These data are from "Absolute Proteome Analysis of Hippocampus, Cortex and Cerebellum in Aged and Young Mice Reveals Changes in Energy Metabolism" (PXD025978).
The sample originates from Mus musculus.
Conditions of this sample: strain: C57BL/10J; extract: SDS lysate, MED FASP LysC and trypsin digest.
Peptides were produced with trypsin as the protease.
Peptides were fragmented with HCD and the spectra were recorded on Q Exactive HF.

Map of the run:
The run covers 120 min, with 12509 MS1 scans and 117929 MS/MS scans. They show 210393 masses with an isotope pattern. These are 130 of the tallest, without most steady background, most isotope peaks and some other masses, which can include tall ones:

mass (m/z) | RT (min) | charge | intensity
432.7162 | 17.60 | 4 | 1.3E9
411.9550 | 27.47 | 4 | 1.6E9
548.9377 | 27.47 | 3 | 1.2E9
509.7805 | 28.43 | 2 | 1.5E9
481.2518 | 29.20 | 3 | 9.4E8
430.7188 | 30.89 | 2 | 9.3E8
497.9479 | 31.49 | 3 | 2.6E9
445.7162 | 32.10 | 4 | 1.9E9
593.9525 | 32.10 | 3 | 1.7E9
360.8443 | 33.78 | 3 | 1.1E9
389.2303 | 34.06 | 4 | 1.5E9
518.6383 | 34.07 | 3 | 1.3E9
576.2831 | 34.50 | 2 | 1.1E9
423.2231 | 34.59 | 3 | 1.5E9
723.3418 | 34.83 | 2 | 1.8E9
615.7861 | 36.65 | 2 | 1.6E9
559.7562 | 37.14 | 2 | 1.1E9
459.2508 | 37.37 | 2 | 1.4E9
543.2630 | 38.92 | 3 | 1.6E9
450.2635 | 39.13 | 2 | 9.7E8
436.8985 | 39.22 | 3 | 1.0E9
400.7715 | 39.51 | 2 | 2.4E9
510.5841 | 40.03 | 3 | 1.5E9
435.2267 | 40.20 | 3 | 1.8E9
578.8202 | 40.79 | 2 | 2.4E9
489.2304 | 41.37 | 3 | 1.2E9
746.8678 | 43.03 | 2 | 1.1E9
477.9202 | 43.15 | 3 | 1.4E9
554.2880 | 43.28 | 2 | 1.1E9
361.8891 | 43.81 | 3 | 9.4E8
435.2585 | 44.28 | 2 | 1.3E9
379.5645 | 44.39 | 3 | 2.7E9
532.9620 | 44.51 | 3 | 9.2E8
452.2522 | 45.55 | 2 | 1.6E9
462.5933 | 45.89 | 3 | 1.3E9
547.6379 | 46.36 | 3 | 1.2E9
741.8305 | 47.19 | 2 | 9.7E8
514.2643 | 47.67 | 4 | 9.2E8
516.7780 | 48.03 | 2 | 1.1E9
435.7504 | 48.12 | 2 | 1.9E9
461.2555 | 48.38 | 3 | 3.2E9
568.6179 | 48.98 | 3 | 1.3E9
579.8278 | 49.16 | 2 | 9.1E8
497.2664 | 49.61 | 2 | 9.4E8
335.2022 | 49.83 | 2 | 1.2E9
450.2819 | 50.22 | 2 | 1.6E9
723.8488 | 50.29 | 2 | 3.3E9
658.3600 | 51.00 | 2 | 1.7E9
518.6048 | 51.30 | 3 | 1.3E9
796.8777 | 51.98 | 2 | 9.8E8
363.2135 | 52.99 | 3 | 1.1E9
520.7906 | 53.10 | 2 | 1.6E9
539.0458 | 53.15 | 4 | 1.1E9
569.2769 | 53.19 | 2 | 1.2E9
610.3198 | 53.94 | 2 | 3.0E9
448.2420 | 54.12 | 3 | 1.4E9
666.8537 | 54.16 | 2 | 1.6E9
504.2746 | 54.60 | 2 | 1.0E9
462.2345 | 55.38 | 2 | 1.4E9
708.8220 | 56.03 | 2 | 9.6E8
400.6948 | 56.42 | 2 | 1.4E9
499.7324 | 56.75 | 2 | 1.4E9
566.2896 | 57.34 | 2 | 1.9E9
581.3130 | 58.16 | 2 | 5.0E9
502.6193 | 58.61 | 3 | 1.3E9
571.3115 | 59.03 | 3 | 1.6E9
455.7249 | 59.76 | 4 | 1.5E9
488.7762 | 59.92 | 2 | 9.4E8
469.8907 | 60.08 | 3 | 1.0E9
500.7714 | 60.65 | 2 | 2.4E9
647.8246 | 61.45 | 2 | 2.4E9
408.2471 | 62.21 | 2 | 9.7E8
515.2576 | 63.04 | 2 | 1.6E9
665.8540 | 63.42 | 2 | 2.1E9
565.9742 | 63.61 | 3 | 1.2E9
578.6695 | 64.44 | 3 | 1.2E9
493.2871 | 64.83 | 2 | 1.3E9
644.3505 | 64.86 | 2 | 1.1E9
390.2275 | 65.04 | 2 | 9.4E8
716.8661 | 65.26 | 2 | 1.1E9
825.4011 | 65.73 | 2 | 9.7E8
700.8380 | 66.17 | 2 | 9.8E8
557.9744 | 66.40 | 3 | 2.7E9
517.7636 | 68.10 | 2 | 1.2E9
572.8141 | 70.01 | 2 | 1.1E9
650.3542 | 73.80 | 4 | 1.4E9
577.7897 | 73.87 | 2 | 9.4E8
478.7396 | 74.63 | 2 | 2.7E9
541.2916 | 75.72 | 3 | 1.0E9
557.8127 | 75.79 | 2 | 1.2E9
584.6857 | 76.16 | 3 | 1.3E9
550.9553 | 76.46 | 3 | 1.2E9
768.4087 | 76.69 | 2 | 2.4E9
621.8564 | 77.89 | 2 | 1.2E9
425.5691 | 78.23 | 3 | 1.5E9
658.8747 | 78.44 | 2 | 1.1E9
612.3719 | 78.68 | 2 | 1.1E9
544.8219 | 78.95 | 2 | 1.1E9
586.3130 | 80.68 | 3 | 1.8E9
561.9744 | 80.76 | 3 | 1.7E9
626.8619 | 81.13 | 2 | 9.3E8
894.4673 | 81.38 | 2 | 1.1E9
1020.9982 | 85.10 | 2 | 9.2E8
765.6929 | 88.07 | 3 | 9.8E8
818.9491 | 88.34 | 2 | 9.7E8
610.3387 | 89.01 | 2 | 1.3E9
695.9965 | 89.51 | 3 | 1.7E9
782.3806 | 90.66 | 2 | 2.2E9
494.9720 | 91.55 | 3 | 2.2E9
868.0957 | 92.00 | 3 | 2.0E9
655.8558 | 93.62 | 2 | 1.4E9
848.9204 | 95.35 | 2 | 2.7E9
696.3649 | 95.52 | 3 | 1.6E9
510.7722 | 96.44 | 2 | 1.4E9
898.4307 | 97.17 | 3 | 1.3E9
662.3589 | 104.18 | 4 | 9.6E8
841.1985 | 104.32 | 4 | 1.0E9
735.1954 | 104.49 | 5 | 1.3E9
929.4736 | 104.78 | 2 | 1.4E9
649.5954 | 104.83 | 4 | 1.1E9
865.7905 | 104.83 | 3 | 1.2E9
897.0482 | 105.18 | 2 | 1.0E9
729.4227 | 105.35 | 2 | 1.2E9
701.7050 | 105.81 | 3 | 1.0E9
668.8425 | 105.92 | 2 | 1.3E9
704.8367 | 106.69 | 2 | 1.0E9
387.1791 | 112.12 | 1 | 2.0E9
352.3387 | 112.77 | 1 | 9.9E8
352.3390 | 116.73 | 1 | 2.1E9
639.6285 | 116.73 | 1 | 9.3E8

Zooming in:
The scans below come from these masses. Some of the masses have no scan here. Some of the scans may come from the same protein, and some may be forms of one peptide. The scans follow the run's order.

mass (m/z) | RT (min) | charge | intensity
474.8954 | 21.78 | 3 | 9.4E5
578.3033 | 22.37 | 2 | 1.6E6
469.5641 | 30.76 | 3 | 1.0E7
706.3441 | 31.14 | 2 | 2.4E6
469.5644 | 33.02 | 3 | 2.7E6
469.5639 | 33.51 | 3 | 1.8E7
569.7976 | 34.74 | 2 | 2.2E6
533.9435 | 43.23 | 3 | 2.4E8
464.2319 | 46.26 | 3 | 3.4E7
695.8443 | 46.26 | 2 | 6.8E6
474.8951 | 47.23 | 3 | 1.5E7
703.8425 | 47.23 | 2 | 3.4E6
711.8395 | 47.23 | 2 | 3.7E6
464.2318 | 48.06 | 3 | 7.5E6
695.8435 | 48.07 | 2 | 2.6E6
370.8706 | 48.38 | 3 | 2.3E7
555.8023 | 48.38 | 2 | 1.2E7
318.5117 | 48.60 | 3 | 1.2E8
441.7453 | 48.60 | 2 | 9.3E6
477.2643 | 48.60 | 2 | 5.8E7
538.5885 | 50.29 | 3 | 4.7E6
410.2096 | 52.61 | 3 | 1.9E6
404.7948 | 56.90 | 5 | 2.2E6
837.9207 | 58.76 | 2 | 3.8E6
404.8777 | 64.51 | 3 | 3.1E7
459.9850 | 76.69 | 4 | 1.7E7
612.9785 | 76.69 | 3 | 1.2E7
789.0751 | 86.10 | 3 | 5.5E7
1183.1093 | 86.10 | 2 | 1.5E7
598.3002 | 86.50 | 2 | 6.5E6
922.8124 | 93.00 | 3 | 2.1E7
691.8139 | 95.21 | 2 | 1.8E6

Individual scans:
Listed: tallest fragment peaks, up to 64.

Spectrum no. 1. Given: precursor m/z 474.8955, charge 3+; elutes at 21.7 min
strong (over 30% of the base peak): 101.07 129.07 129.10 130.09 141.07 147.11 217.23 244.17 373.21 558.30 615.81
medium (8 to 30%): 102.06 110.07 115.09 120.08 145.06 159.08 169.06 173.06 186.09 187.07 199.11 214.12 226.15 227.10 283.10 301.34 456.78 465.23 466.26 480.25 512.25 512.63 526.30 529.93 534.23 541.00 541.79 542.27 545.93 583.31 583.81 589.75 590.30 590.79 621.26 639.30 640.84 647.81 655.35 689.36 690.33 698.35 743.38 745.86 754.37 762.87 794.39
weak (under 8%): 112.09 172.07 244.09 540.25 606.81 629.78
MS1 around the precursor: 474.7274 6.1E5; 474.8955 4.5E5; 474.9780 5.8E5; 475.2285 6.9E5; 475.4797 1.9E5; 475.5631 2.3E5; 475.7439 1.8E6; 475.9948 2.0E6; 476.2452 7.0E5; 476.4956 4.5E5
Candidate: GADGVM(ox)RTM(ox)VPEK, strong, 90%
Protein: Clathrin coat assembly protein AP180 (Snap91, Q61548)
Peaks accounted for:
101.07,a2
102.06,imm(E)
112.09,imm(R-NH3)
129.07,b2
129.10,y1-H2O
130.09,y1-NH3
147.11,y1
244.09,b3
283.10,b4-H2O
373.21,y3
480.25,y8-CH4SO++
512.25,y8++
558.30,y10-CH4SO++
590.30,y10++
615.81,y11-CH4SO++
629.78,b12-H2O++
639.30,y11-NH3++
647.81,y11++

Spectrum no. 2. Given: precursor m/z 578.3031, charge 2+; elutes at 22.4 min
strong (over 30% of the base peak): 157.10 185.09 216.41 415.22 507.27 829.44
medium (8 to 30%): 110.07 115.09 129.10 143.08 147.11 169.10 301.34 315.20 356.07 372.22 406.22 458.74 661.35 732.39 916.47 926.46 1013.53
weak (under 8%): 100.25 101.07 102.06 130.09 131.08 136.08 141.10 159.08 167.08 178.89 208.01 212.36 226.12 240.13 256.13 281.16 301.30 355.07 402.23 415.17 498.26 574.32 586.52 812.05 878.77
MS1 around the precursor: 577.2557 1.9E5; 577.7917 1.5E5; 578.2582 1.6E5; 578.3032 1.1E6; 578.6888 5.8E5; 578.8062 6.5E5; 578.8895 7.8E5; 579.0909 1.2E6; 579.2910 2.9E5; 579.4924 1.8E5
Candidate: AAPSPASTASPAK, very strong, 99%
Protein: Clathrin coat assembly protein AP180 (Snap91, Q61548)
Peaks accounted for:
115.09,a2
129.10,y1-H2O
130.09,y1-NH3
131.08,int(AS-CO)
141.10,int(AP-CO)
143.08,b2
147.11,y1
157.10,int(PS-CO)
159.08,int(AS)
167.08,int(PS-H2O)
169.10,int(AP)
185.09,int(PS)
240.13,b3
256.13,int(APS)
315.20,y3
406.22,y9-H2O++
415.22,y9++
458.74,y10++
498.26,y11-H2O++
507.27,y11++
574.32,y6
661.35,y7
732.39,y8
829.44,y9
916.47,y10
1013.53,y11

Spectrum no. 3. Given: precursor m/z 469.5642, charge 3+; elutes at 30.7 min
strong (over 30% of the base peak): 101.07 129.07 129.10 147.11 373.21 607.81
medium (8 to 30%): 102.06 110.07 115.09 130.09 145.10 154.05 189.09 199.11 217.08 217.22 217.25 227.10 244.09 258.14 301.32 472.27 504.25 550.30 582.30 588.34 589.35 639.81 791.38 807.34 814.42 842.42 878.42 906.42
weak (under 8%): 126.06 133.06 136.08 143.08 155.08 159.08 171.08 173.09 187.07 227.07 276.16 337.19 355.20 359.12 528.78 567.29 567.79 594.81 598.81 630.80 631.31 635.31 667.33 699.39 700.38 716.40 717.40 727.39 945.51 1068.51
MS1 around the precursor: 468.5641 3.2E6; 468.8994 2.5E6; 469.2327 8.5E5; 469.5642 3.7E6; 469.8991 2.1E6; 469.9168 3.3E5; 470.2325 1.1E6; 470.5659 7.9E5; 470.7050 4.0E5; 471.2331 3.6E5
Relative to scan 1, this peptide measures about 15.99 Da lighter. Recurring here: scan 1's b2, b3, y1 and y3. Moved by the same mass, divided by the ion's charge: scan 1's y8++ to 504.25, y10++ to 582.30, y11++ to 639.81.
Candidate: GADGVM(ox)RTMVPEK, weak, 55%; GADGVMRTM(ox)VPEK, weak, 40%
The site of the modification is ambiguous.
Protein: Clathrin coat assembly protein AP180 (Snap91, Q61548)
Peaks accounted for, taking the likeliest candidate:
101.07,a2
102.06,imm(E)
129.07,b2
129.10,y1-H2O
130.09,y1-NH3
147.11,y1
159.08,int(AD-CO)
187.07,int(AD)
199.11,int(PE-CO)
227.10,int(PE)
244.09,b3
258.14,y2-H2O
276.16,y2
355.20,y3-H2O
373.21,y3
472.27,y4
504.25,y8++
550.30,y10-CH4SO++
582.30,y10++
607.81,y11-CH4SO++
630.80,y11-H2O++
631.31,y11-H2O++ iso1
639.81,y11++

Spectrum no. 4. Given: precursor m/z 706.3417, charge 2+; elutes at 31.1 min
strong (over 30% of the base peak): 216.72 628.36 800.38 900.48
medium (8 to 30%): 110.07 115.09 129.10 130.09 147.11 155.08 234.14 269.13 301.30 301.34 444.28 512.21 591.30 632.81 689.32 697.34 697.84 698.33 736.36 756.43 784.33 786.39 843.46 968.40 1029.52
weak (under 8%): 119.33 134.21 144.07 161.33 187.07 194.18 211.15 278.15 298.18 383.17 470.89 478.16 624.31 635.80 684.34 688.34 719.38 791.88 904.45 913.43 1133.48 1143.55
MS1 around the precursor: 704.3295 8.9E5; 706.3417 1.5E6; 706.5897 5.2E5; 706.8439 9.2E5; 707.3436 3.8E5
Candidate: PGNNEGSGAPSPLSK, very strong, 99%
Protein: Clathrin coat assembly protein AP180 (Snap91, Q61548)
Peaks accounted for:
129.10,y1-H2O
130.09,y1-NH3
147.11,y1
155.08,b2
187.07,int(EG)
211.15,int(PL)
234.14,y2
269.13,b3
298.18,int(SPL)
383.17,b4
444.28,y4
512.21,b5
628.36,y6
697.34,precursor-H2O++
697.84,precursor-NH3++
756.43,y8
784.33,b9
843.46,y9
900.48,y10
968.40,b11
1029.52,y11
1143.55,y12

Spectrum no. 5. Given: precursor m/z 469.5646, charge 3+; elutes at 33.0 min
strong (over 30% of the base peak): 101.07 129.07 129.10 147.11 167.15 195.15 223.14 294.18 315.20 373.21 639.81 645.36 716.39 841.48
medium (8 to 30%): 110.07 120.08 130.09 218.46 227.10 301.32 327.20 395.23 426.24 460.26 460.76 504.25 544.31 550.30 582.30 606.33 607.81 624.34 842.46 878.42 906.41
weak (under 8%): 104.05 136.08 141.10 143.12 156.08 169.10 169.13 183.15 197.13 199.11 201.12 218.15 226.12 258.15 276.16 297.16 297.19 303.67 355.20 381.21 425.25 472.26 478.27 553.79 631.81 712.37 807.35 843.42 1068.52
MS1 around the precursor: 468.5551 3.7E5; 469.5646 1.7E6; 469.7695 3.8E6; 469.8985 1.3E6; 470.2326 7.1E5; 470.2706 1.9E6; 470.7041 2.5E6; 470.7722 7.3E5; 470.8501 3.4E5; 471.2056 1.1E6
Relative to scan 1, the neutral mass is about 15.99 Da lighter. Shared peaks include scan 1's b2, y1 and y3. Moved by the same mass, divided by the ion's charge: scan 1's y8++ to 504.25, y10++ to 582.30, y11++ to 639.81.
Candidate: GADGVM(ox)RTMVPEK, weak, 60%; GADGVMRTM(ox)VPEK, weak, 40%
The site of the modification is ambiguous.
Protein: Clathrin coat assembly protein AP180 (Snap91, Q61548)
Peaks accounted for, taking the likeliest candidate:
101.07,a2
104.05,imm(M)
129.07,b2
129.10,y1-H2O
130.09,y1-NH3
147.11,y1
258.15,y2-H2O
276.16,y2
355.20,y3-H2O
373.21,y3
504.25,y8++
550.30,y10-CH4SO++
553.79,y9++
582.30,y10++
607.81,y11-CH4SO++
639.81,y11++

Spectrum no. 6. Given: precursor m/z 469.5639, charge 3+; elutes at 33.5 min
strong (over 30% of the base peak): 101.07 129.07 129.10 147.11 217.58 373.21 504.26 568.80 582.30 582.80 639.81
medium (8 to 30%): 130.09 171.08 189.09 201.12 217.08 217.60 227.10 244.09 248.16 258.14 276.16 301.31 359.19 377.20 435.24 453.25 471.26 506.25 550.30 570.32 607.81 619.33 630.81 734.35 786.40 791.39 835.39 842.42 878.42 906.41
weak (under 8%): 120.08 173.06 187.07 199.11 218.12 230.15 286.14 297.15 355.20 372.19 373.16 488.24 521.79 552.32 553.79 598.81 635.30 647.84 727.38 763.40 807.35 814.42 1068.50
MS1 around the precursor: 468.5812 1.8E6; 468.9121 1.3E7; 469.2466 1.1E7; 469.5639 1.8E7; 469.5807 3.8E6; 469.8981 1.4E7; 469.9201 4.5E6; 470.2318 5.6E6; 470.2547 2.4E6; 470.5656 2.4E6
Against scan 1, the neutral mass is about 15.99 Da lighter. The peaks in common include scan 1's b2, b3, y1 and y3. Moved by the same mass, divided by the ion's charge: scan 1's y8++ to 504.26, y10++ to 582.30, y11++ to 639.81.
Candidate: GADGVM(ox)RTMVPEK, weak, 55%; GADGVMRTM(ox)VPEK, weak, 45%
The site of the modification is ambiguous.
Protein: Clathrin coat assembly protein AP180 (Snap91, Q61548)
Peaks accounted for, taking the likeliest candidate:
101.07,a2
129.07,b2
129.10,y1-H2O
130.09,y1-NH3
147.11,y1
244.09,b3
258.14,y2-H2O
276.16,y2
355.20,y3-H2O
373.21,y3
504.26,y8++
521.79,y9-CH4SO++
550.30,y10-CH4SO++
553.79,y9++
582.30,y10++
582.80,y10++ iso1
607.81,y11-CH4SO++
630.81,y11-H2O++
639.81,y11++
Likely also present: KGPSTVTDLEETK/3 at m/z 468.91, with y2 248.16, y3 377.20, b5 471.26, y4 506.25, b6 570.32, y5 619.33, y6 734.35, b8 786.40

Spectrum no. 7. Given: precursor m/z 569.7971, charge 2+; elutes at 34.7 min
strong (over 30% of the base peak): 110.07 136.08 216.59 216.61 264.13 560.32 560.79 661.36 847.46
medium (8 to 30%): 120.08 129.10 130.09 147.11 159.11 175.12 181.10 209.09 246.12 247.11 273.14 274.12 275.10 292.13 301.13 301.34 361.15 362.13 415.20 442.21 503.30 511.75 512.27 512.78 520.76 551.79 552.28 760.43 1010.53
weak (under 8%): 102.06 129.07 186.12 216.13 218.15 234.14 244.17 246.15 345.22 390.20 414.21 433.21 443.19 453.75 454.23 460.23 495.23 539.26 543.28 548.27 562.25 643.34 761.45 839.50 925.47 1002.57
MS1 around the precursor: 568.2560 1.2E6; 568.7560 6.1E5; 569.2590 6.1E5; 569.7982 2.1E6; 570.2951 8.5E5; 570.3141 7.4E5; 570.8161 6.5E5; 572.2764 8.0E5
Candidate: QYSVTGSAVAR, very strong, 99%
Protein: Clathrin coat assembly protein AP180 (Snap91, Q61548)
Peaks accounted for:
136.08,imm(Y)
175.12,y1
264.13,a2
274.12,b2-H2O
275.10,b2-NH3
292.13,b2
345.22,y3
361.15,b3-H2O
362.13,b3-NH3
503.30,y5
560.32,y6
560.79,precursor-H2O++
562.25,b5-NH3
661.36,y7
760.43,y8
847.46,y9
1010.53,y10

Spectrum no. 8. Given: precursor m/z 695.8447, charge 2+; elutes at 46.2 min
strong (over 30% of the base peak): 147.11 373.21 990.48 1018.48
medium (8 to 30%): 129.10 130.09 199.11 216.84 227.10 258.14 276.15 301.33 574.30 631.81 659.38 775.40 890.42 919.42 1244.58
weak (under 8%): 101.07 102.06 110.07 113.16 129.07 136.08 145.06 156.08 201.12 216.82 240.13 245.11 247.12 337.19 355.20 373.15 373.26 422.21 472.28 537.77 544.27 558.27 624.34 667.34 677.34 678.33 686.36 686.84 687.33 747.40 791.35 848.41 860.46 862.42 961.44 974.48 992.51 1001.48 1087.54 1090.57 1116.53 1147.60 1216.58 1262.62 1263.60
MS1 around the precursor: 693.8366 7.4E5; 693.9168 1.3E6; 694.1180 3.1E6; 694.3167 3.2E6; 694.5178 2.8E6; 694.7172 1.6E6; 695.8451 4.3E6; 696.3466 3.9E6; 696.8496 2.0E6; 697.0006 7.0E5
Against scan 1, this peptide measures about 31.99 Da lighter. Recurring here: scan 1's b2, y1 and y3. Shifted by that mass, divided by the ion's charge: scan 1's y10++ to 574.30, y11++ to 631.81.
Candidate: GADGVMRTMVPEK, very strong, 99%
Protein: Clathrin coat assembly protein AP180 (Snap91, Q61548)
Peaks accounted for:
101.07,a2
102.06,imm(E)
129.07,b2
129.10,y1-H2O
130.09,y1-NH3
147.11,y1
199.11,int(PE-CO)
227.10,int(PE)
258.14,y2-H2O
276.15,y2
355.20,y3-H2O
373.21,y3
472.28,y4
558.27,b11++
574.30,y10++
631.81,y11++
667.34,y12++
686.36,y6-H2O
686.84,precursor-H2O++
687.33,b7
860.46,y7
919.42,b9
974.48,y8-NH3
990.48,a10
1018.48,b10
1090.57,y9
1147.60,y10
1216.58,a12
1244.58,b12
1262.62,y11

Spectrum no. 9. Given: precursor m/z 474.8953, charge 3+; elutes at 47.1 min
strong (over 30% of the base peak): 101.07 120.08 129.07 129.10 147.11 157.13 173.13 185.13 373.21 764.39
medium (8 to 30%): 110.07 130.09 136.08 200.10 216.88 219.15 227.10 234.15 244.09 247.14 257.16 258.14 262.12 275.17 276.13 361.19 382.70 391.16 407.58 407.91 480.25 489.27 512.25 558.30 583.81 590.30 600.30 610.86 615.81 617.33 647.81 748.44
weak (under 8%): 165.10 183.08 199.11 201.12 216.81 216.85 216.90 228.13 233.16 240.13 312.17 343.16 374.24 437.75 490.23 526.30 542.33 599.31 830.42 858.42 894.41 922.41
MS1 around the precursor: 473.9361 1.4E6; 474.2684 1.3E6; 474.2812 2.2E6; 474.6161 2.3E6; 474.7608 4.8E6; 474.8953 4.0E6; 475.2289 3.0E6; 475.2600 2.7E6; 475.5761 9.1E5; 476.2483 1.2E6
The same precursor as scan 1, but 25 min later. The peaks in common include scan 1's b2, b3, y1, y3, y8++, y10++ and y11++.
Candidate: GADGVM(ox)RTM(ox)VPEK, strong, 90%
Protein: Clathrin coat assembly protein AP180 (Snap91, Q61548)
Peaks accounted for:
101.07,a2
129.07,b2
129.10,y1-H2O
130.09,y1-NH3
147.11,y1
244.09,b3
258.14,y2-H2O
343.16,b7-H2O++
373.21,y3
512.25,y8++
558.30,y10-CH4SO++
590.30,y10++
615.81,y11-CH4SO++
647.81,y11++

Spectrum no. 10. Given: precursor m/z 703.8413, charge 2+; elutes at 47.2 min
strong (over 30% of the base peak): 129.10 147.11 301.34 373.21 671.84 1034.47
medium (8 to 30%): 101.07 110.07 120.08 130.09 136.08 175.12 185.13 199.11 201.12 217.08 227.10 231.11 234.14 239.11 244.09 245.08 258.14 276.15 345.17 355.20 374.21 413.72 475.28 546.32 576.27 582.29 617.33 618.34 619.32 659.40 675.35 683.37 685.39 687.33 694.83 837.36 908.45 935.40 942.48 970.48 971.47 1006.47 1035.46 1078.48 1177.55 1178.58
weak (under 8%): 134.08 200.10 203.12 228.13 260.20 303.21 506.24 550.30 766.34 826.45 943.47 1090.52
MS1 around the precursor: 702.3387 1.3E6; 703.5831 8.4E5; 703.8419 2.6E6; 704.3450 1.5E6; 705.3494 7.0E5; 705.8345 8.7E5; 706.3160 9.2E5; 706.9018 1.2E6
Relative to scan 9, the neutral mass is about 16.00 Da lighter. Shared peaks include that scan's b3, y1 and y3. Shifted by that mass, divided by the ion's charge: that scan's y10++ to 582.29.
Candidate: GADGVM(ox)RTMVPEK, weak, 50%; GADGVMRTM(ox)VPEK, very weak, 35%
The site of the modification is ambiguous.
Protein: Clathrin coat assembly protein AP180 (Snap91, Q61548)
Peaks accounted for, taking the likeliest candidate:
101.07,a2
129.10,y1-H2O
130.09,y1-NH3
147.11,y1
244.09,b3
258.14,y2-H2O
276.15,y2
355.20,y3-H2O
373.21,y3
550.30,y10-CH4SO++
582.29,y10++
671.84,precursor-CH4SO++
687.33,y6-NH3
694.83,precursor-H2O++
935.40,b9
970.48,b10-CH4SO
1034.47,b10

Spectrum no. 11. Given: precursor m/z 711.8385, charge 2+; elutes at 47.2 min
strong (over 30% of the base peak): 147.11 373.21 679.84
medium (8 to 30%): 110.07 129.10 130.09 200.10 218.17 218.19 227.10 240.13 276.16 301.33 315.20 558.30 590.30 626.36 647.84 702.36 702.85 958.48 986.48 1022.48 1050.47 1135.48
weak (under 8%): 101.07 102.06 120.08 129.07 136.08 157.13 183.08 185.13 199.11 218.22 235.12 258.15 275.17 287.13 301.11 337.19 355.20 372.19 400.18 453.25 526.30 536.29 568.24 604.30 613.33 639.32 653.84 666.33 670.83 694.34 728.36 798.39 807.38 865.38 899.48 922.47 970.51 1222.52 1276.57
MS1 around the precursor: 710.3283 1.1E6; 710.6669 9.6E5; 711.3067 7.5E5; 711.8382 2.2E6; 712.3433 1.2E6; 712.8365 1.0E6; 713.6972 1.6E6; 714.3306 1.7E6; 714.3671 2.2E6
Same neutral mass as scan 9, in a different charge state and at about the same time. Shared peaks include scan 9's b2, y1, y3 and y10++.
Candidate: GADGVM(ox)RTM(ox)VPEK, very strong, 99%
Protein: Clathrin coat assembly protein AP180 (Snap91, Q61548)
Peaks accounted for:
101.07,a2
102.06,imm(E)
129.07,b2
129.10,y1-H2O
130.09,y1-NH3
147.11,y1
258.15,y2-H2O
276.16,y2
301.11,b4
355.20,y3-H2O
372.19,a5
373.21,y3
400.18,b5
558.30,y10-CH4SO++
590.30,y10++
679.84,precursor-CH4SO++
986.48,b10-CH4SO
1022.48,a10
1050.47,b10
1276.57,b12

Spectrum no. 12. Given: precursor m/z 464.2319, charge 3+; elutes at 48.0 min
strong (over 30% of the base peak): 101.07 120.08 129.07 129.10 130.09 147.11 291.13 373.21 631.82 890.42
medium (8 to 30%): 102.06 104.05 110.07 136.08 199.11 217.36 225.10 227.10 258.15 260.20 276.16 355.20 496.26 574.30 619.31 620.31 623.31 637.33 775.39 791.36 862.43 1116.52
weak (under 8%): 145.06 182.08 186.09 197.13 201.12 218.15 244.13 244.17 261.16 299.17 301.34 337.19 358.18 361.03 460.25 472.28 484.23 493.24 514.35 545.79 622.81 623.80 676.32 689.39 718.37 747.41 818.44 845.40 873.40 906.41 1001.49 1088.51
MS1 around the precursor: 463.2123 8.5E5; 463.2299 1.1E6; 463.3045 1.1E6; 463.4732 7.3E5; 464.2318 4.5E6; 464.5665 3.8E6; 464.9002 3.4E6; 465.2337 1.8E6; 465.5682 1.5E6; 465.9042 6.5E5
The same neutral mass as scan 8, in a different charge state, but 2 min later. Recurring here: that scan's b2, y1, y2, y3, y4, y10++ and y11++.
Candidate: GADGVMRTMVPEK, very strong, 99%
Protein: Clathrin coat assembly protein AP180 (Snap91, Q61548)
Peaks accounted for:
101.07,a2
102.06,imm(E)
104.05,imm(M)
129.07,b2
129.10,y1-H2O
130.09,y1-NH3
147.11,y1
197.13,int(VP)
199.11,int(PE-CO)
227.10,int(PE)
258.15,y2-H2O
276.16,y2
355.20,y3-H2O
373.21,y3
472.28,y4
496.26,y8++
545.79,y9++
574.30,y10++
622.81,y11-H2O++
623.31,y11-NH3++
631.82,y11++

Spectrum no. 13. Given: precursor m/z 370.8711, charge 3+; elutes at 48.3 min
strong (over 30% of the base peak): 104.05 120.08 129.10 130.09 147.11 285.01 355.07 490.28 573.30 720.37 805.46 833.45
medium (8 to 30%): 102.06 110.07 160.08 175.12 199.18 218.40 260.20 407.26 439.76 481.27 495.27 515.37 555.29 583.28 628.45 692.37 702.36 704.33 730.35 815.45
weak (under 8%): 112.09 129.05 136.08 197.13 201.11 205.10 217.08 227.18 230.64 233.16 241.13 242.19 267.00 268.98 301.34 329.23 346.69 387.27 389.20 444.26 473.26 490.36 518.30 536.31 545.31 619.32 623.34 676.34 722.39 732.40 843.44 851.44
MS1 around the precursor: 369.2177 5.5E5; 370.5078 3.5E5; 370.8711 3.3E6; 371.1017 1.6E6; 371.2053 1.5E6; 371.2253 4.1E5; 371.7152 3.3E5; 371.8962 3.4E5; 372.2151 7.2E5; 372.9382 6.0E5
Candidate: MTRVSEFLK, very strong, 99%
Protein: Clathrin coat assembly protein AP180 (Snap91, Q61548)
Peaks accounted for:
102.06,imm(E)
104.05,imm(M)
112.09,imm(R-NH3)
120.08,imm(F)
129.10,y1-H2O
130.09,y1-NH3
147.11,y1
205.10,a2
217.08,int(SE)
242.19,y2-H2O
260.20,y2
389.20,b3
407.26,y3
439.76,y7++
481.27,y8-H2O++
490.28,y8++
518.30,y4-H2O
536.31,y4
623.34,y5

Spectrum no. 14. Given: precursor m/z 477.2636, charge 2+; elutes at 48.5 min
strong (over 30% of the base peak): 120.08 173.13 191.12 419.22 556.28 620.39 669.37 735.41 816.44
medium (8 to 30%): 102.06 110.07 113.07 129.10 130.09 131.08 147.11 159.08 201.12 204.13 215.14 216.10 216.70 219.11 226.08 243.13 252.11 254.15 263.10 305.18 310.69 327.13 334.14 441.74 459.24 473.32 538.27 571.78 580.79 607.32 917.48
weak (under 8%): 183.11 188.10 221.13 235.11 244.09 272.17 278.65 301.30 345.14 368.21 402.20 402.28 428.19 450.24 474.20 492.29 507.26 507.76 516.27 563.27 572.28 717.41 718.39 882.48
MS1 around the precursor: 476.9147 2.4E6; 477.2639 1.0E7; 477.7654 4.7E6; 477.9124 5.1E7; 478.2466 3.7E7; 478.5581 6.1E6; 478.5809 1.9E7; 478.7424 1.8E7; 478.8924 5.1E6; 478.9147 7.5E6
Candidate: AFDFARVK, very strong, 99%
Protein: Clathrin coat assembly protein AP180 (Snap91, Q61548)
Peaks accounted for:
120.08,imm(F)
129.10,y1-H2O
130.09,y1-NH3
147.11,y1
191.12,a2
219.11,b2
263.10,int(FD)
310.69,y5++
334.14,b3
368.21,y6++
402.28,y3
441.74,y7++
473.32,y4
620.39,y5
717.41,y6-H2O
718.39,y6-NH3
735.41,y6
882.48,y7

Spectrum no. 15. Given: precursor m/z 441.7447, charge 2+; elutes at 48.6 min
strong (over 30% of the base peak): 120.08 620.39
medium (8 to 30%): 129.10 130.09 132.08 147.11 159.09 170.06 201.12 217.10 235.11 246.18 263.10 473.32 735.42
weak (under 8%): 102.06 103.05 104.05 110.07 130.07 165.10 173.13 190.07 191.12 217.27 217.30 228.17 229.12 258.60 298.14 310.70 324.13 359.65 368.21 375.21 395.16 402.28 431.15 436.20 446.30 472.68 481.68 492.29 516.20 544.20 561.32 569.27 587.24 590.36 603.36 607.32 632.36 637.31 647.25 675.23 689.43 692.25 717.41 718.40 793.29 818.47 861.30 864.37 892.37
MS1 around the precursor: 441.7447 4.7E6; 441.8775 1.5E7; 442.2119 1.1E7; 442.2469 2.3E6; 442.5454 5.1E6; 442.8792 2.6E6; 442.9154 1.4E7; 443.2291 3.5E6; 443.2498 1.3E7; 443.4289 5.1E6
Against scan 14, this peptide measures about 71.04 Da lighter. The two peak together, so the shorter may have broken off the longer in the ion source. The peaks in common include that scan's y1, y3, y4, y5, y5++, y6 and y6++. Shifted by that mass: scan 14's b3 to 263.10 (b2 here).
Candidate: FDFARVK, very strong, 99%
Protein: Clathrin coat assembly protein AP180 (Snap91, Q61548)
Peaks accounted for:
120.08,imm(F)
129.10,y1-H2O
130.09,y1-NH3
147.11,y1
228.17,y2-H2O
235.11,a2
246.18,y2
263.10,b2
310.70,y5++
368.21,y6++
375.21,int(FAR)
402.28,y3
473.32,y4
603.36,y5-NH3
620.39,y5
637.31,b5
717.41,y6-H2O
735.42,y6

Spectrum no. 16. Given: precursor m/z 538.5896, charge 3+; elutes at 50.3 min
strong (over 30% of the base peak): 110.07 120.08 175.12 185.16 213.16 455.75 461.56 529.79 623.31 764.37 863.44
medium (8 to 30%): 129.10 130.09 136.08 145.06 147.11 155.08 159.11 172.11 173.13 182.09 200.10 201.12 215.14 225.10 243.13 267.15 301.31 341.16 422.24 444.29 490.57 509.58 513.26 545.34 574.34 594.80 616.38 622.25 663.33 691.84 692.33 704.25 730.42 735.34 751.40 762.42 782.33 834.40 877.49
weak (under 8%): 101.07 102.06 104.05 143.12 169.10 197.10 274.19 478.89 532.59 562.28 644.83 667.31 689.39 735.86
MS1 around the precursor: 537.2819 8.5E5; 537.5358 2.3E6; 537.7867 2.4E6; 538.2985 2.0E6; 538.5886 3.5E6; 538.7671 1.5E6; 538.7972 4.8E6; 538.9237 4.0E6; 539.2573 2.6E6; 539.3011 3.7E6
Candidate: SGSHGYDMSTFIRR, very strong, 99%
Protein: Clathrin coat assembly protein AP180 (Snap91, Q61548)
Peaks accounted for:
104.05,imm(M)
110.07,imm(H)
120.08,imm(F)
136.08,imm(Y)
145.06,b2
175.12,y1
455.75,y7++
461.56,y11+++
490.57,y12+++
509.58,y13+++
513.26,y8++
532.59,precursor-H2O+++
574.34,y4-NH3
594.80,y9++
623.31,y10++
691.84,y11++
762.42,y6-NH3

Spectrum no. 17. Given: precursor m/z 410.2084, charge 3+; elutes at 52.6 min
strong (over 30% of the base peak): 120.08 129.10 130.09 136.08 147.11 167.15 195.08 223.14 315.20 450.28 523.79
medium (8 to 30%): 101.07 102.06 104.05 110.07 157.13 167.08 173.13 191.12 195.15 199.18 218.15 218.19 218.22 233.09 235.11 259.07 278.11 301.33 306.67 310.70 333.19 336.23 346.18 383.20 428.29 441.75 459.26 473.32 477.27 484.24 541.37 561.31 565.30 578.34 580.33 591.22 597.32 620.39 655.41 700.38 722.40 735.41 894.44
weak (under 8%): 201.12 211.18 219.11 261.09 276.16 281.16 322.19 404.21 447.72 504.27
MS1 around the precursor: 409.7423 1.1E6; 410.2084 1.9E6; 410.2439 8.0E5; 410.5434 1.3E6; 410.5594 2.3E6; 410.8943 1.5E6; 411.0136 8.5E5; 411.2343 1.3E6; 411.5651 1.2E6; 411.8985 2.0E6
Relative to scan 14, this peptide measures about 275.09 Da heavier. Recurring here: that scan's y1, y4, y5, y5++, y6 and y7++.
Candidate: QM(ox)AFDFARVK, very strong, 99%
Protein: Clathrin coat assembly protein AP180 (Snap91, Q61548)
Peaks accounted for:
101.07,a1
104.05,imm(M)
120.08,imm(F)
129.10,y1-H2O
130.09,y1-NH3
147.11,y1
259.07,b2-NH3
310.70,y5++
404.21,precursor-H2O+++
441.75,y7++
473.32,y4
477.27,y8++
591.22,b5-H2O
620.39,y5
735.41,y6
Likely also present: YNLLPAK/2 at m/z 409.74, with y2 218.15, b2 278.11, y3 315.20, y4 428.29, y5 541.37, y6 655.41

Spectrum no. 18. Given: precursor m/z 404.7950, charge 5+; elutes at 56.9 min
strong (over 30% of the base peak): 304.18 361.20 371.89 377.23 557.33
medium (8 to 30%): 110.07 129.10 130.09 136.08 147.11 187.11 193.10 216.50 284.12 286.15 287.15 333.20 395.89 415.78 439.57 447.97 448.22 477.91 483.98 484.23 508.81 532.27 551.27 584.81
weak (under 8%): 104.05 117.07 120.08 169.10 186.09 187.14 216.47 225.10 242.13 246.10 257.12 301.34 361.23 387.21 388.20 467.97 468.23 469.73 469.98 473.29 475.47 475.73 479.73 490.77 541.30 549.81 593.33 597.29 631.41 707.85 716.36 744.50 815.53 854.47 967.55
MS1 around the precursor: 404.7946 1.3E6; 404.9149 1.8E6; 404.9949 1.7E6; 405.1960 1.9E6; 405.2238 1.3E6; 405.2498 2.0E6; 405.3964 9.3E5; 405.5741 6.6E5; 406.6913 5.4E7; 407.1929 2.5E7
Candidate: SGSHGYDMSTFIRRYSR, strong, 90%
Protein: Clathrin coat assembly protein AP180 (Snap91, Q61548)
Peaks accounted for:
104.05,imm(M)
110.07,imm(H)
117.07,a2
120.08,imm(F)
136.08,imm(Y)
395.89,y9+++
439.57,y10+++
477.91,y11+++
490.77,y7-NH3++
532.27,y12+++
541.30,y8-NH3++
549.81,y8++
551.27,y13+++
584.81,y9-NH3++
593.33,y9++
707.85,y11-NH3++
716.36,y11++

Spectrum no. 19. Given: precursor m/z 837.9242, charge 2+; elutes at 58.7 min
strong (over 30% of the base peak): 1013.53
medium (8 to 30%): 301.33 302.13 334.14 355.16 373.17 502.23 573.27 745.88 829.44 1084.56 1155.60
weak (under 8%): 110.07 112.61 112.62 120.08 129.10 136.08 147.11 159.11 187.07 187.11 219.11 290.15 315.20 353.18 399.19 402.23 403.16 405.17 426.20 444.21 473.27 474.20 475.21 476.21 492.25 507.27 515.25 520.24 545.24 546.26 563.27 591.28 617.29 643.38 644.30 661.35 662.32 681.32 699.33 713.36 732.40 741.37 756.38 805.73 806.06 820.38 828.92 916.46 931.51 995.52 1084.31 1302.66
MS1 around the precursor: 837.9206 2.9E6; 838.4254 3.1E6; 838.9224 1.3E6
Against scan 2, the neutral mass is about 519.24 Da heavier. The peaks in common include scan 2's y1, y3, y7, y9, y10, y11 and y11++. Shifted by that mass: that scan's b2 to 662.32 (b7 here).
Candidate: SVDAFAAPSPASTASPAK, very strong, 99%
Protein: Clathrin coat assembly protein AP180 (Snap91, Q61548)
Peaks accounted for:
120.08,imm(F)
129.10,y1-H2O
147.11,y1
159.11,a2
187.07,int(DA)
187.11,b2
219.11,int(AF)
290.15,int(AFA)
302.13,b3
315.20,y3
334.14,int(DAF)
353.18,int(APSP)
355.16,b4-H2O
373.17,b4
402.23,y4
405.17,int(DAFA)
473.27,y5
492.25,a5
502.23,b5-H2O
507.27,y11++
515.25,int(PASTAS)
520.24,b5
573.27,b6-H2O
591.28,b6
644.30,b7-H2O
661.35,y7
662.32,b7
828.92,precursor-H2O++
829.44,y9
916.46,y10
995.52,y11-H2O
1013.53,y11
1084.56,y12
1155.60,y13
1302.66,y14

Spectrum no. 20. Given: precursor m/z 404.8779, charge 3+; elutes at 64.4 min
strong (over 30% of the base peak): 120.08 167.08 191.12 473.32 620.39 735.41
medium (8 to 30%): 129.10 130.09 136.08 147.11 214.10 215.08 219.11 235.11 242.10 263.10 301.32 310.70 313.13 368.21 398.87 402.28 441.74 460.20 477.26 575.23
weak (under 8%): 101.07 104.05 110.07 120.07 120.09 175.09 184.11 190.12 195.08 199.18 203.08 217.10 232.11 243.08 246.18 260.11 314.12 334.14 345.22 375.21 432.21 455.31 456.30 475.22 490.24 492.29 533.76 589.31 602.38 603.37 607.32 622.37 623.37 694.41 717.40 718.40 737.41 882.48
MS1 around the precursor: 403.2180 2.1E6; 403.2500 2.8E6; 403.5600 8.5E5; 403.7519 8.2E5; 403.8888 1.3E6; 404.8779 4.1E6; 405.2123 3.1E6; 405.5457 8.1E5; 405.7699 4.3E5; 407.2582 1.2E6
Compared with scan 17, the neutral mass is about 15.99 Da lighter. Recurring here: that scan's y1, y4, y5, y5++, y6, y7++ and y8++.
Candidate: QMAFDFARVK, very strong, 99%
Protein: Clathrin coat assembly protein AP180 (Snap91, Q61548)
Peaks accounted for:
101.07,a1
104.05,imm(M)
120.08,imm(F)
129.10,y1-H2O
130.09,y1-NH3
147.11,y1
175.09,int(MA-CO)
191.12,int(AF-CO)
203.08,int(MA)
219.11,int(AF)
232.11,a2
235.11,int(FD-CO)
242.10,b2-H2O
243.08,b2-NH3
246.18,y2
260.11,b2
263.10,int(FD)
310.70,y5++
313.13,b3-H2O
314.12,b3-NH3
334.14,int(AFD)
368.21,y6++
375.21,int(FAR)
398.87,precursor-H2O+++
402.28,y3
441.74,y7++
455.31,y4-H2O
456.30,y4-NH3
460.20,b4-H2O
473.32,y4
475.22,b8-H2O++
477.26,y8++
490.24,int(DFAR)
533.76,b9++
575.23,b5-H2O
603.37,y5-NH3
620.39,y5
717.40,y6-H2O
735.41,y6
882.48,y7

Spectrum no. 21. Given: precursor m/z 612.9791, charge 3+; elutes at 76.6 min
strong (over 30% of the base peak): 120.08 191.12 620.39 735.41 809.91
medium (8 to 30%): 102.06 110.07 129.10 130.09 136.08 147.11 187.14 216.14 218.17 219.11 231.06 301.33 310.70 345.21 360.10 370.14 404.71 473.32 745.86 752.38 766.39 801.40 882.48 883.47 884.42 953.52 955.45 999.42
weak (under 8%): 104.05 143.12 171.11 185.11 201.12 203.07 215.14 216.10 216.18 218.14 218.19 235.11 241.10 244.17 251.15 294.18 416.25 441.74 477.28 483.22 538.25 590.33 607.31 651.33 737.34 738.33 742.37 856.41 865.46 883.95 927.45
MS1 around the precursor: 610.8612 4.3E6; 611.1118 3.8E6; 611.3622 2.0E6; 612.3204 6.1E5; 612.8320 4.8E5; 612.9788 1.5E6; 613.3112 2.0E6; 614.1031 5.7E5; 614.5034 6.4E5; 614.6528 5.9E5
Against scan 20, this peptide measures about 624.30 Da heavier. Recurring here: scan 20's y1, y4, y5, y5++, y6, y7 and y7++.
Candidate: AFSYRQMAFDFARVK, very strong, 99%
Protein: Clathrin coat assembly protein AP180 (Snap91, Q61548)
Peaks accounted for:
104.05,imm(M)
120.08,imm(F)
129.10,y1-H2O
130.09,y1-NH3
136.08,imm(Y)
147.11,y1
191.12,a2
219.11,b2
235.11,int(FS)
310.70,y5++
441.74,y7++
473.32,y4
620.39,y5
735.41,y6
766.39,y12++
801.40,y13-NH3++
809.91,y13++
865.46,y7-NH3
882.48,y7
927.45,a8
953.52,y8
955.45,b8

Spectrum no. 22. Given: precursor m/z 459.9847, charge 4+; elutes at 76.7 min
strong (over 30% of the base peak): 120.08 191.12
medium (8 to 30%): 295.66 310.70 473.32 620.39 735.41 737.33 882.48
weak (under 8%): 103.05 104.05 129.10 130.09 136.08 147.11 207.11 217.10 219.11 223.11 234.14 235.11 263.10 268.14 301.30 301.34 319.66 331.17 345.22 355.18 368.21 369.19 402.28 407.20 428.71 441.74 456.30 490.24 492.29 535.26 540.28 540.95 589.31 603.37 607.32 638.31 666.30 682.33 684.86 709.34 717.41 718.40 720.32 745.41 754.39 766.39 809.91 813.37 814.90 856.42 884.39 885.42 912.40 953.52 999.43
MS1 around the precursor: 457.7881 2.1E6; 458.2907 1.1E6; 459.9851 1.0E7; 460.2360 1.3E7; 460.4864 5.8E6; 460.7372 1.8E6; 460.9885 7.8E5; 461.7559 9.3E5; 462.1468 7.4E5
The same neutral mass as scan 21, in a different charge state and at about the same time. Recurring here: that scan's y5, y5++, y6, y7, y7++, y8, y12++ and y13++.
Candidate: AFSYRQMAFDFARVK, very strong, 99%
Protein: Clathrin coat assembly protein AP180 (Snap91, Q61548)
Peaks accounted for:
104.05,imm(M)
120.08,imm(F)
129.10,y1-H2O
130.09,y1-NH3
136.08,imm(Y)
147.11,y1
191.12,a2
207.11,int(FS-CO)
217.10,int(FS-H2O)
219.11,b2
235.11,int(FS)
263.10,int(FD)
310.70,y5++
368.21,y6++
402.28,y3
407.20,int(SYR)
441.74,y7++
473.32,y4
490.24,int(DFAR)
535.26,int(SYRQ)
540.28,y13+++
603.37,y5-NH3
620.39,y5
684.86,y11++
717.41,y6-H2O
735.41,y6
766.39,y12++
809.91,y13++
882.48,y7
953.52,y8

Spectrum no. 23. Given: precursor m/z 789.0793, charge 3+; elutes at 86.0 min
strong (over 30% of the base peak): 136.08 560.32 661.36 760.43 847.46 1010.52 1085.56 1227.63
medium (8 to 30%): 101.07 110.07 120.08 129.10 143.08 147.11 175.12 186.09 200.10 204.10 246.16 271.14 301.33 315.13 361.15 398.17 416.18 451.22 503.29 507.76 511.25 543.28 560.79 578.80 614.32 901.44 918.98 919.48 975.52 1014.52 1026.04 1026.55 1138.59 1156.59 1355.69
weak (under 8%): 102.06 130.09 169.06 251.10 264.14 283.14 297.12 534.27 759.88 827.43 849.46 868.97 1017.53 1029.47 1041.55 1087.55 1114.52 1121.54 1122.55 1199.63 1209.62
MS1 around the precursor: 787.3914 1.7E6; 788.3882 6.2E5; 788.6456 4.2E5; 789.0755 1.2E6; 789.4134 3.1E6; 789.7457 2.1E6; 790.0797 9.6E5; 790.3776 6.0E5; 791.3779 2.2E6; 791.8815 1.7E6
Against scan 7, the neutral mass is about 1226.64 Da heavier. Recurring here: that scan's y1, y5, y6, y7, y8, y9 and y10.
Candidate: (ac)-SGQTLTDRIAAAQYSVTGSAVAR, strong, 90%
Protein: Clathrin coat assembly protein AP180 (Snap91, Q61548)
Peaks accounted for:
101.07,imm(Q)
102.06,a1
136.08,imm(Y)
143.08,int(AA)
169.06,b2-H2O
175.12,y1
186.09,int(GQ)
200.10,int(AQ)
246.16,y2
251.10,int(YS)
271.14,int(AAQ)
297.12,b3-H2O
315.13,b3
398.17,b4-H2O
416.18,b4
451.22,b8++
503.29,y5
507.76,b9++
511.25,b5-H2O
534.27,b10-H2O++
543.28,b10++
560.32,y6
560.79,y11-H2O++
578.80,b11++
614.32,b12++
661.36,y7
759.88,b14++
760.43,y8
847.46,y9
901.44,b8
918.98,y18++
919.48,y18++ iso1
975.52,y19++
1010.52,y10
1014.52,b9
1017.53,y20-NH3++
1026.04,y20++
1026.55,y20++ iso1
1085.56,b10
1087.55,b22-NH3++
1138.59,y11
1156.59,b11
1199.63,a12
1209.62,y12
1227.63,b12
1355.69,b13

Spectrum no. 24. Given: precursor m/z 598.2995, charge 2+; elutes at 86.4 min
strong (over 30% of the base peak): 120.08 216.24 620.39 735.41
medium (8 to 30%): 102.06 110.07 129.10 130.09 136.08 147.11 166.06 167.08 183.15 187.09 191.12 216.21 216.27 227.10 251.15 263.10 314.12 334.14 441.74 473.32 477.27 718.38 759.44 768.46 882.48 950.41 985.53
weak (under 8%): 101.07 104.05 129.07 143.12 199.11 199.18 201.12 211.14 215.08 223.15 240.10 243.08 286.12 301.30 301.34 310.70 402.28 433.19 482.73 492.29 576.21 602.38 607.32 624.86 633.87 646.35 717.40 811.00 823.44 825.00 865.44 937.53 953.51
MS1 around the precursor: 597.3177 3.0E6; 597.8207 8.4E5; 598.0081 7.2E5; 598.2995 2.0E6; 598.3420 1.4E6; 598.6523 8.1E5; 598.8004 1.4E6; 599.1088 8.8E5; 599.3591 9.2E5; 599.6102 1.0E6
Against scan 20, the neutral mass is about 17.03 Da lighter. The peaks in common include scan 20's y3, y4, y5, y5++, y6, y7, y7++ and y8++. Moved by the same mass: that scan's b2 to 243.08.
Candidate: (pyro)-QMAFDFARVK, very strong, 99%
Protein: Clathrin coat assembly protein AP180 (Snap91, Q61548)
Peaks accounted for:
101.07,imm(Q)
104.05,imm(M)
120.08,imm(F)
129.10,y1-H2O
130.09,y1-NH3
147.11,y1
215.08,a2
243.08,b2
263.10,int(FD)
286.12,a3
310.70,y5++
314.12,b3
334.14,int(AFD)
402.28,y3
441.74,y7++
473.32,y4
477.27,y8++
576.21,b5
620.39,y5
717.40,y6-H2O
718.38,y6-NH3
735.41,y6
882.48,y7
950.41,b8

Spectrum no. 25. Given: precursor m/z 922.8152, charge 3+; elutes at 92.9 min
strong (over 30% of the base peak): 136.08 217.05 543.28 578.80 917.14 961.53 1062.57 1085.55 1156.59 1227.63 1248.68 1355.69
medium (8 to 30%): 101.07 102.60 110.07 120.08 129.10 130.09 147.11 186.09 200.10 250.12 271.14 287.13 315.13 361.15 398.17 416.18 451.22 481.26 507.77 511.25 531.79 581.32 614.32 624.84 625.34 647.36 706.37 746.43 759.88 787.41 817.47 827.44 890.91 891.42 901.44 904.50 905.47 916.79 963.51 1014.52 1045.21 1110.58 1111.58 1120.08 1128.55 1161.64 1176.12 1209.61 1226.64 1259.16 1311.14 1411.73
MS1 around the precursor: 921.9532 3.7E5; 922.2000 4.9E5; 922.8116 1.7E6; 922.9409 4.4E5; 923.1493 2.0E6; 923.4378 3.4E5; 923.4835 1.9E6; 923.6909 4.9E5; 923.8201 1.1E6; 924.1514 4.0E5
Relative to scan 23, the neutral mass is about 401.21 Da heavier. Shared peaks include scan 23's b10, b10++, b11, b11++, b12, b12++, b13 and b14++. Moved by the same mass: scan 23's y2 to 647.36 (y6 here), y5 to 904.50 (y9 here), y6 to 961.53 (y10 here), y7 to 1062.57 (y11 here), y8 to 1161.64 (y12 here).
Candidate: (ac)-SGQTLTDRIAAAQYSVTGSAVARAVCK, very strong, 99%
Protein: Clathrin coat assembly protein AP180 (Snap91, Q61548)
Peaks accounted for:
101.07,imm(Q)
129.10,y1-H2O
130.09,y1-NH3
136.08,imm(Y)
147.11,y1
186.09,int(GQ)
200.10,int(AQ)
250.12,y2
271.14,int(AAQ)
287.13,a3
315.13,b3
398.17,b4-H2O
416.18,b4
451.22,b8++
481.26,y10++
507.77,b9++
511.25,b5-H2O
531.79,y11++
543.28,b10++
578.80,b11++
581.32,y12++
614.32,b12++
624.84,y13++
625.34,y13++ iso1
647.36,y6
706.37,y14++
746.43,y7
759.88,b14++
817.47,y8
901.44,b8
904.50,y9
916.79,precursor-H2O+++
917.14,precursor-NH3+++
961.53,y10
1014.52,b9
1062.57,y11
1085.55,b10
1110.58,y22-H2O++
1156.59,b11
1161.64,y12
1176.12,y23++
1209.61,b24++
1226.64,y24++
1227.63,b12
1248.68,y13
1259.16,b25++
1355.69,b13
1411.73,y14

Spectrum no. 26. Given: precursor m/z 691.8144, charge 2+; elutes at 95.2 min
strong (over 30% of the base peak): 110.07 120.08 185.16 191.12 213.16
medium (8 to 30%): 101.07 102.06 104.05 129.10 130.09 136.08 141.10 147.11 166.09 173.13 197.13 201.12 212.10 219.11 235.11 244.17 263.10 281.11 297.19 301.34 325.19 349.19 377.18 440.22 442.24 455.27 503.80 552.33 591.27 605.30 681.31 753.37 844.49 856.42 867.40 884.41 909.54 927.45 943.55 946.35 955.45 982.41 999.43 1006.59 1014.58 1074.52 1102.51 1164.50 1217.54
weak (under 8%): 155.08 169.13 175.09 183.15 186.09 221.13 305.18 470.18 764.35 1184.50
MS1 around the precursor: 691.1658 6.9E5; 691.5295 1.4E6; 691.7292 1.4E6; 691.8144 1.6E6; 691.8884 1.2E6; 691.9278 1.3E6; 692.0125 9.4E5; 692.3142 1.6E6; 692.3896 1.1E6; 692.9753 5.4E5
Against scan 22, this peptide measures about 454.30 Da lighter. Recurring here: scan 22's b2. Shifted by that mass: that scan's y5 to 166.09 (y1 here), y6 to 281.11 (y2 here).
Candidate: AFSYRQMAFDF, very strong, 99%
Protein: Clathrin coat assembly protein AP180 (Snap91, Q61548)
Peaks accounted for:
101.07,imm(Q)
104.05,imm(M)
120.08,imm(F)
136.08,imm(Y)
166.09,y1
191.12,a2
219.11,b2
263.10,y2-H2O
281.11,y2
753.37,b6
856.42,a7
884.41,b7
927.45,a8
955.45,b8
1074.52,a9
1102.51,b9
1164.50,y9
1217.54,b10

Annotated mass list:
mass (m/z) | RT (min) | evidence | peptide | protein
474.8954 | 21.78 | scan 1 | GADGVM(ox)RTM(ox)VPEK | Snap91
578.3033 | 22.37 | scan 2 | AAPSPASTASPAK | Snap91
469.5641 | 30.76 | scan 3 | GADGVM(ox)RTMVPEK (site uncertain) | Snap91
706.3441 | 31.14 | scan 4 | PGNNEGSGAPSPLSK | Snap91
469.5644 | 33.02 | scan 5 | GADGVM(ox)RTMVPEK (site uncertain) | Snap91
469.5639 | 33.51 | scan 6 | GADGVM(ox)RTMVPEK (site uncertain) | Snap91
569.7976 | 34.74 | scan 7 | QYSVTGSAVAR | Snap91
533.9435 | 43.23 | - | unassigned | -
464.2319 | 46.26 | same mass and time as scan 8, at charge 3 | GADGVMRTMVPEK | Snap91
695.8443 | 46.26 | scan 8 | GADGVMRTMVPEK | Snap91
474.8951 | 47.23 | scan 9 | GADGVM(ox)RTM(ox)VPEK | Snap91
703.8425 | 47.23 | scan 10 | GADGVM(ox)RTMVPEK (site uncertain) | Snap91
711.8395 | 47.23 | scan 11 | GADGVM(ox)RTM(ox)VPEK | Snap91
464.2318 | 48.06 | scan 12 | GADGVMRTMVPEK | Snap91
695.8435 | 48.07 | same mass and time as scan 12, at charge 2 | GADGVMRTMVPEK | Snap91
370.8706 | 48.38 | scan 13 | MTRVSEFLK | Snap91
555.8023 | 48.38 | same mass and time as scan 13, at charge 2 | MTRVSEFLK | Snap91
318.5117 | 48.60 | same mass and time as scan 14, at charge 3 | AFDFARVK | Snap91
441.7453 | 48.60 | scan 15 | FDFARVK | Snap91
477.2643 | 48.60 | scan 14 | AFDFARVK | Snap91
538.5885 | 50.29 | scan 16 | SGSHGYDMSTFIRR | Snap91
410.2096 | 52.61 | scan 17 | QM(ox)AFDFARVK | Snap91
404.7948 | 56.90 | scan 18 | SGSHGYDMSTFIRRYSR | Snap91
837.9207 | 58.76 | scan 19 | SVDAFAAPSPASTASPAK | Snap91
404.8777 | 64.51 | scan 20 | QMAFDFARVK | Snap91
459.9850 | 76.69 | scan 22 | AFSYRQMAFDFARVK | Snap91
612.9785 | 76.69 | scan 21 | AFSYRQMAFDFARVK | Snap91
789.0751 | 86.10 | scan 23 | (ac)-SGQTLTDRIAAAQYSVTGSAVAR | Snap91
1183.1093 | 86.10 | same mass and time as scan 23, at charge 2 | (ac)-SGQTLTDRIAAAQYSVTGSAVAR | Snap91
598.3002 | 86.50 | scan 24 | (pyro)-QMAFDFARVK | Snap91
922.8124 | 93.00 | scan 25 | (ac)-SGQTLTDRIAAAQYSVTGSAVARAVCK | Snap91
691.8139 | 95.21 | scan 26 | AFSYRQMAFDF | Snap91

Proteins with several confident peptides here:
- Scans 1, 2, 3, 4, 5, 6, 7, 8, 9, 10, 11, 12, 13, 14, 15, 16, 17, 18, 19, 20, 21, 22, 23, 24, 25 and 26: 15 peptides of Clathrin coat assembly protein AP180 (Snap91, Q61548). These scans cover residues 2-28, 113-129, 135-149, 151-163, 244-252, 290-304 and 613-630 of its 901 residues.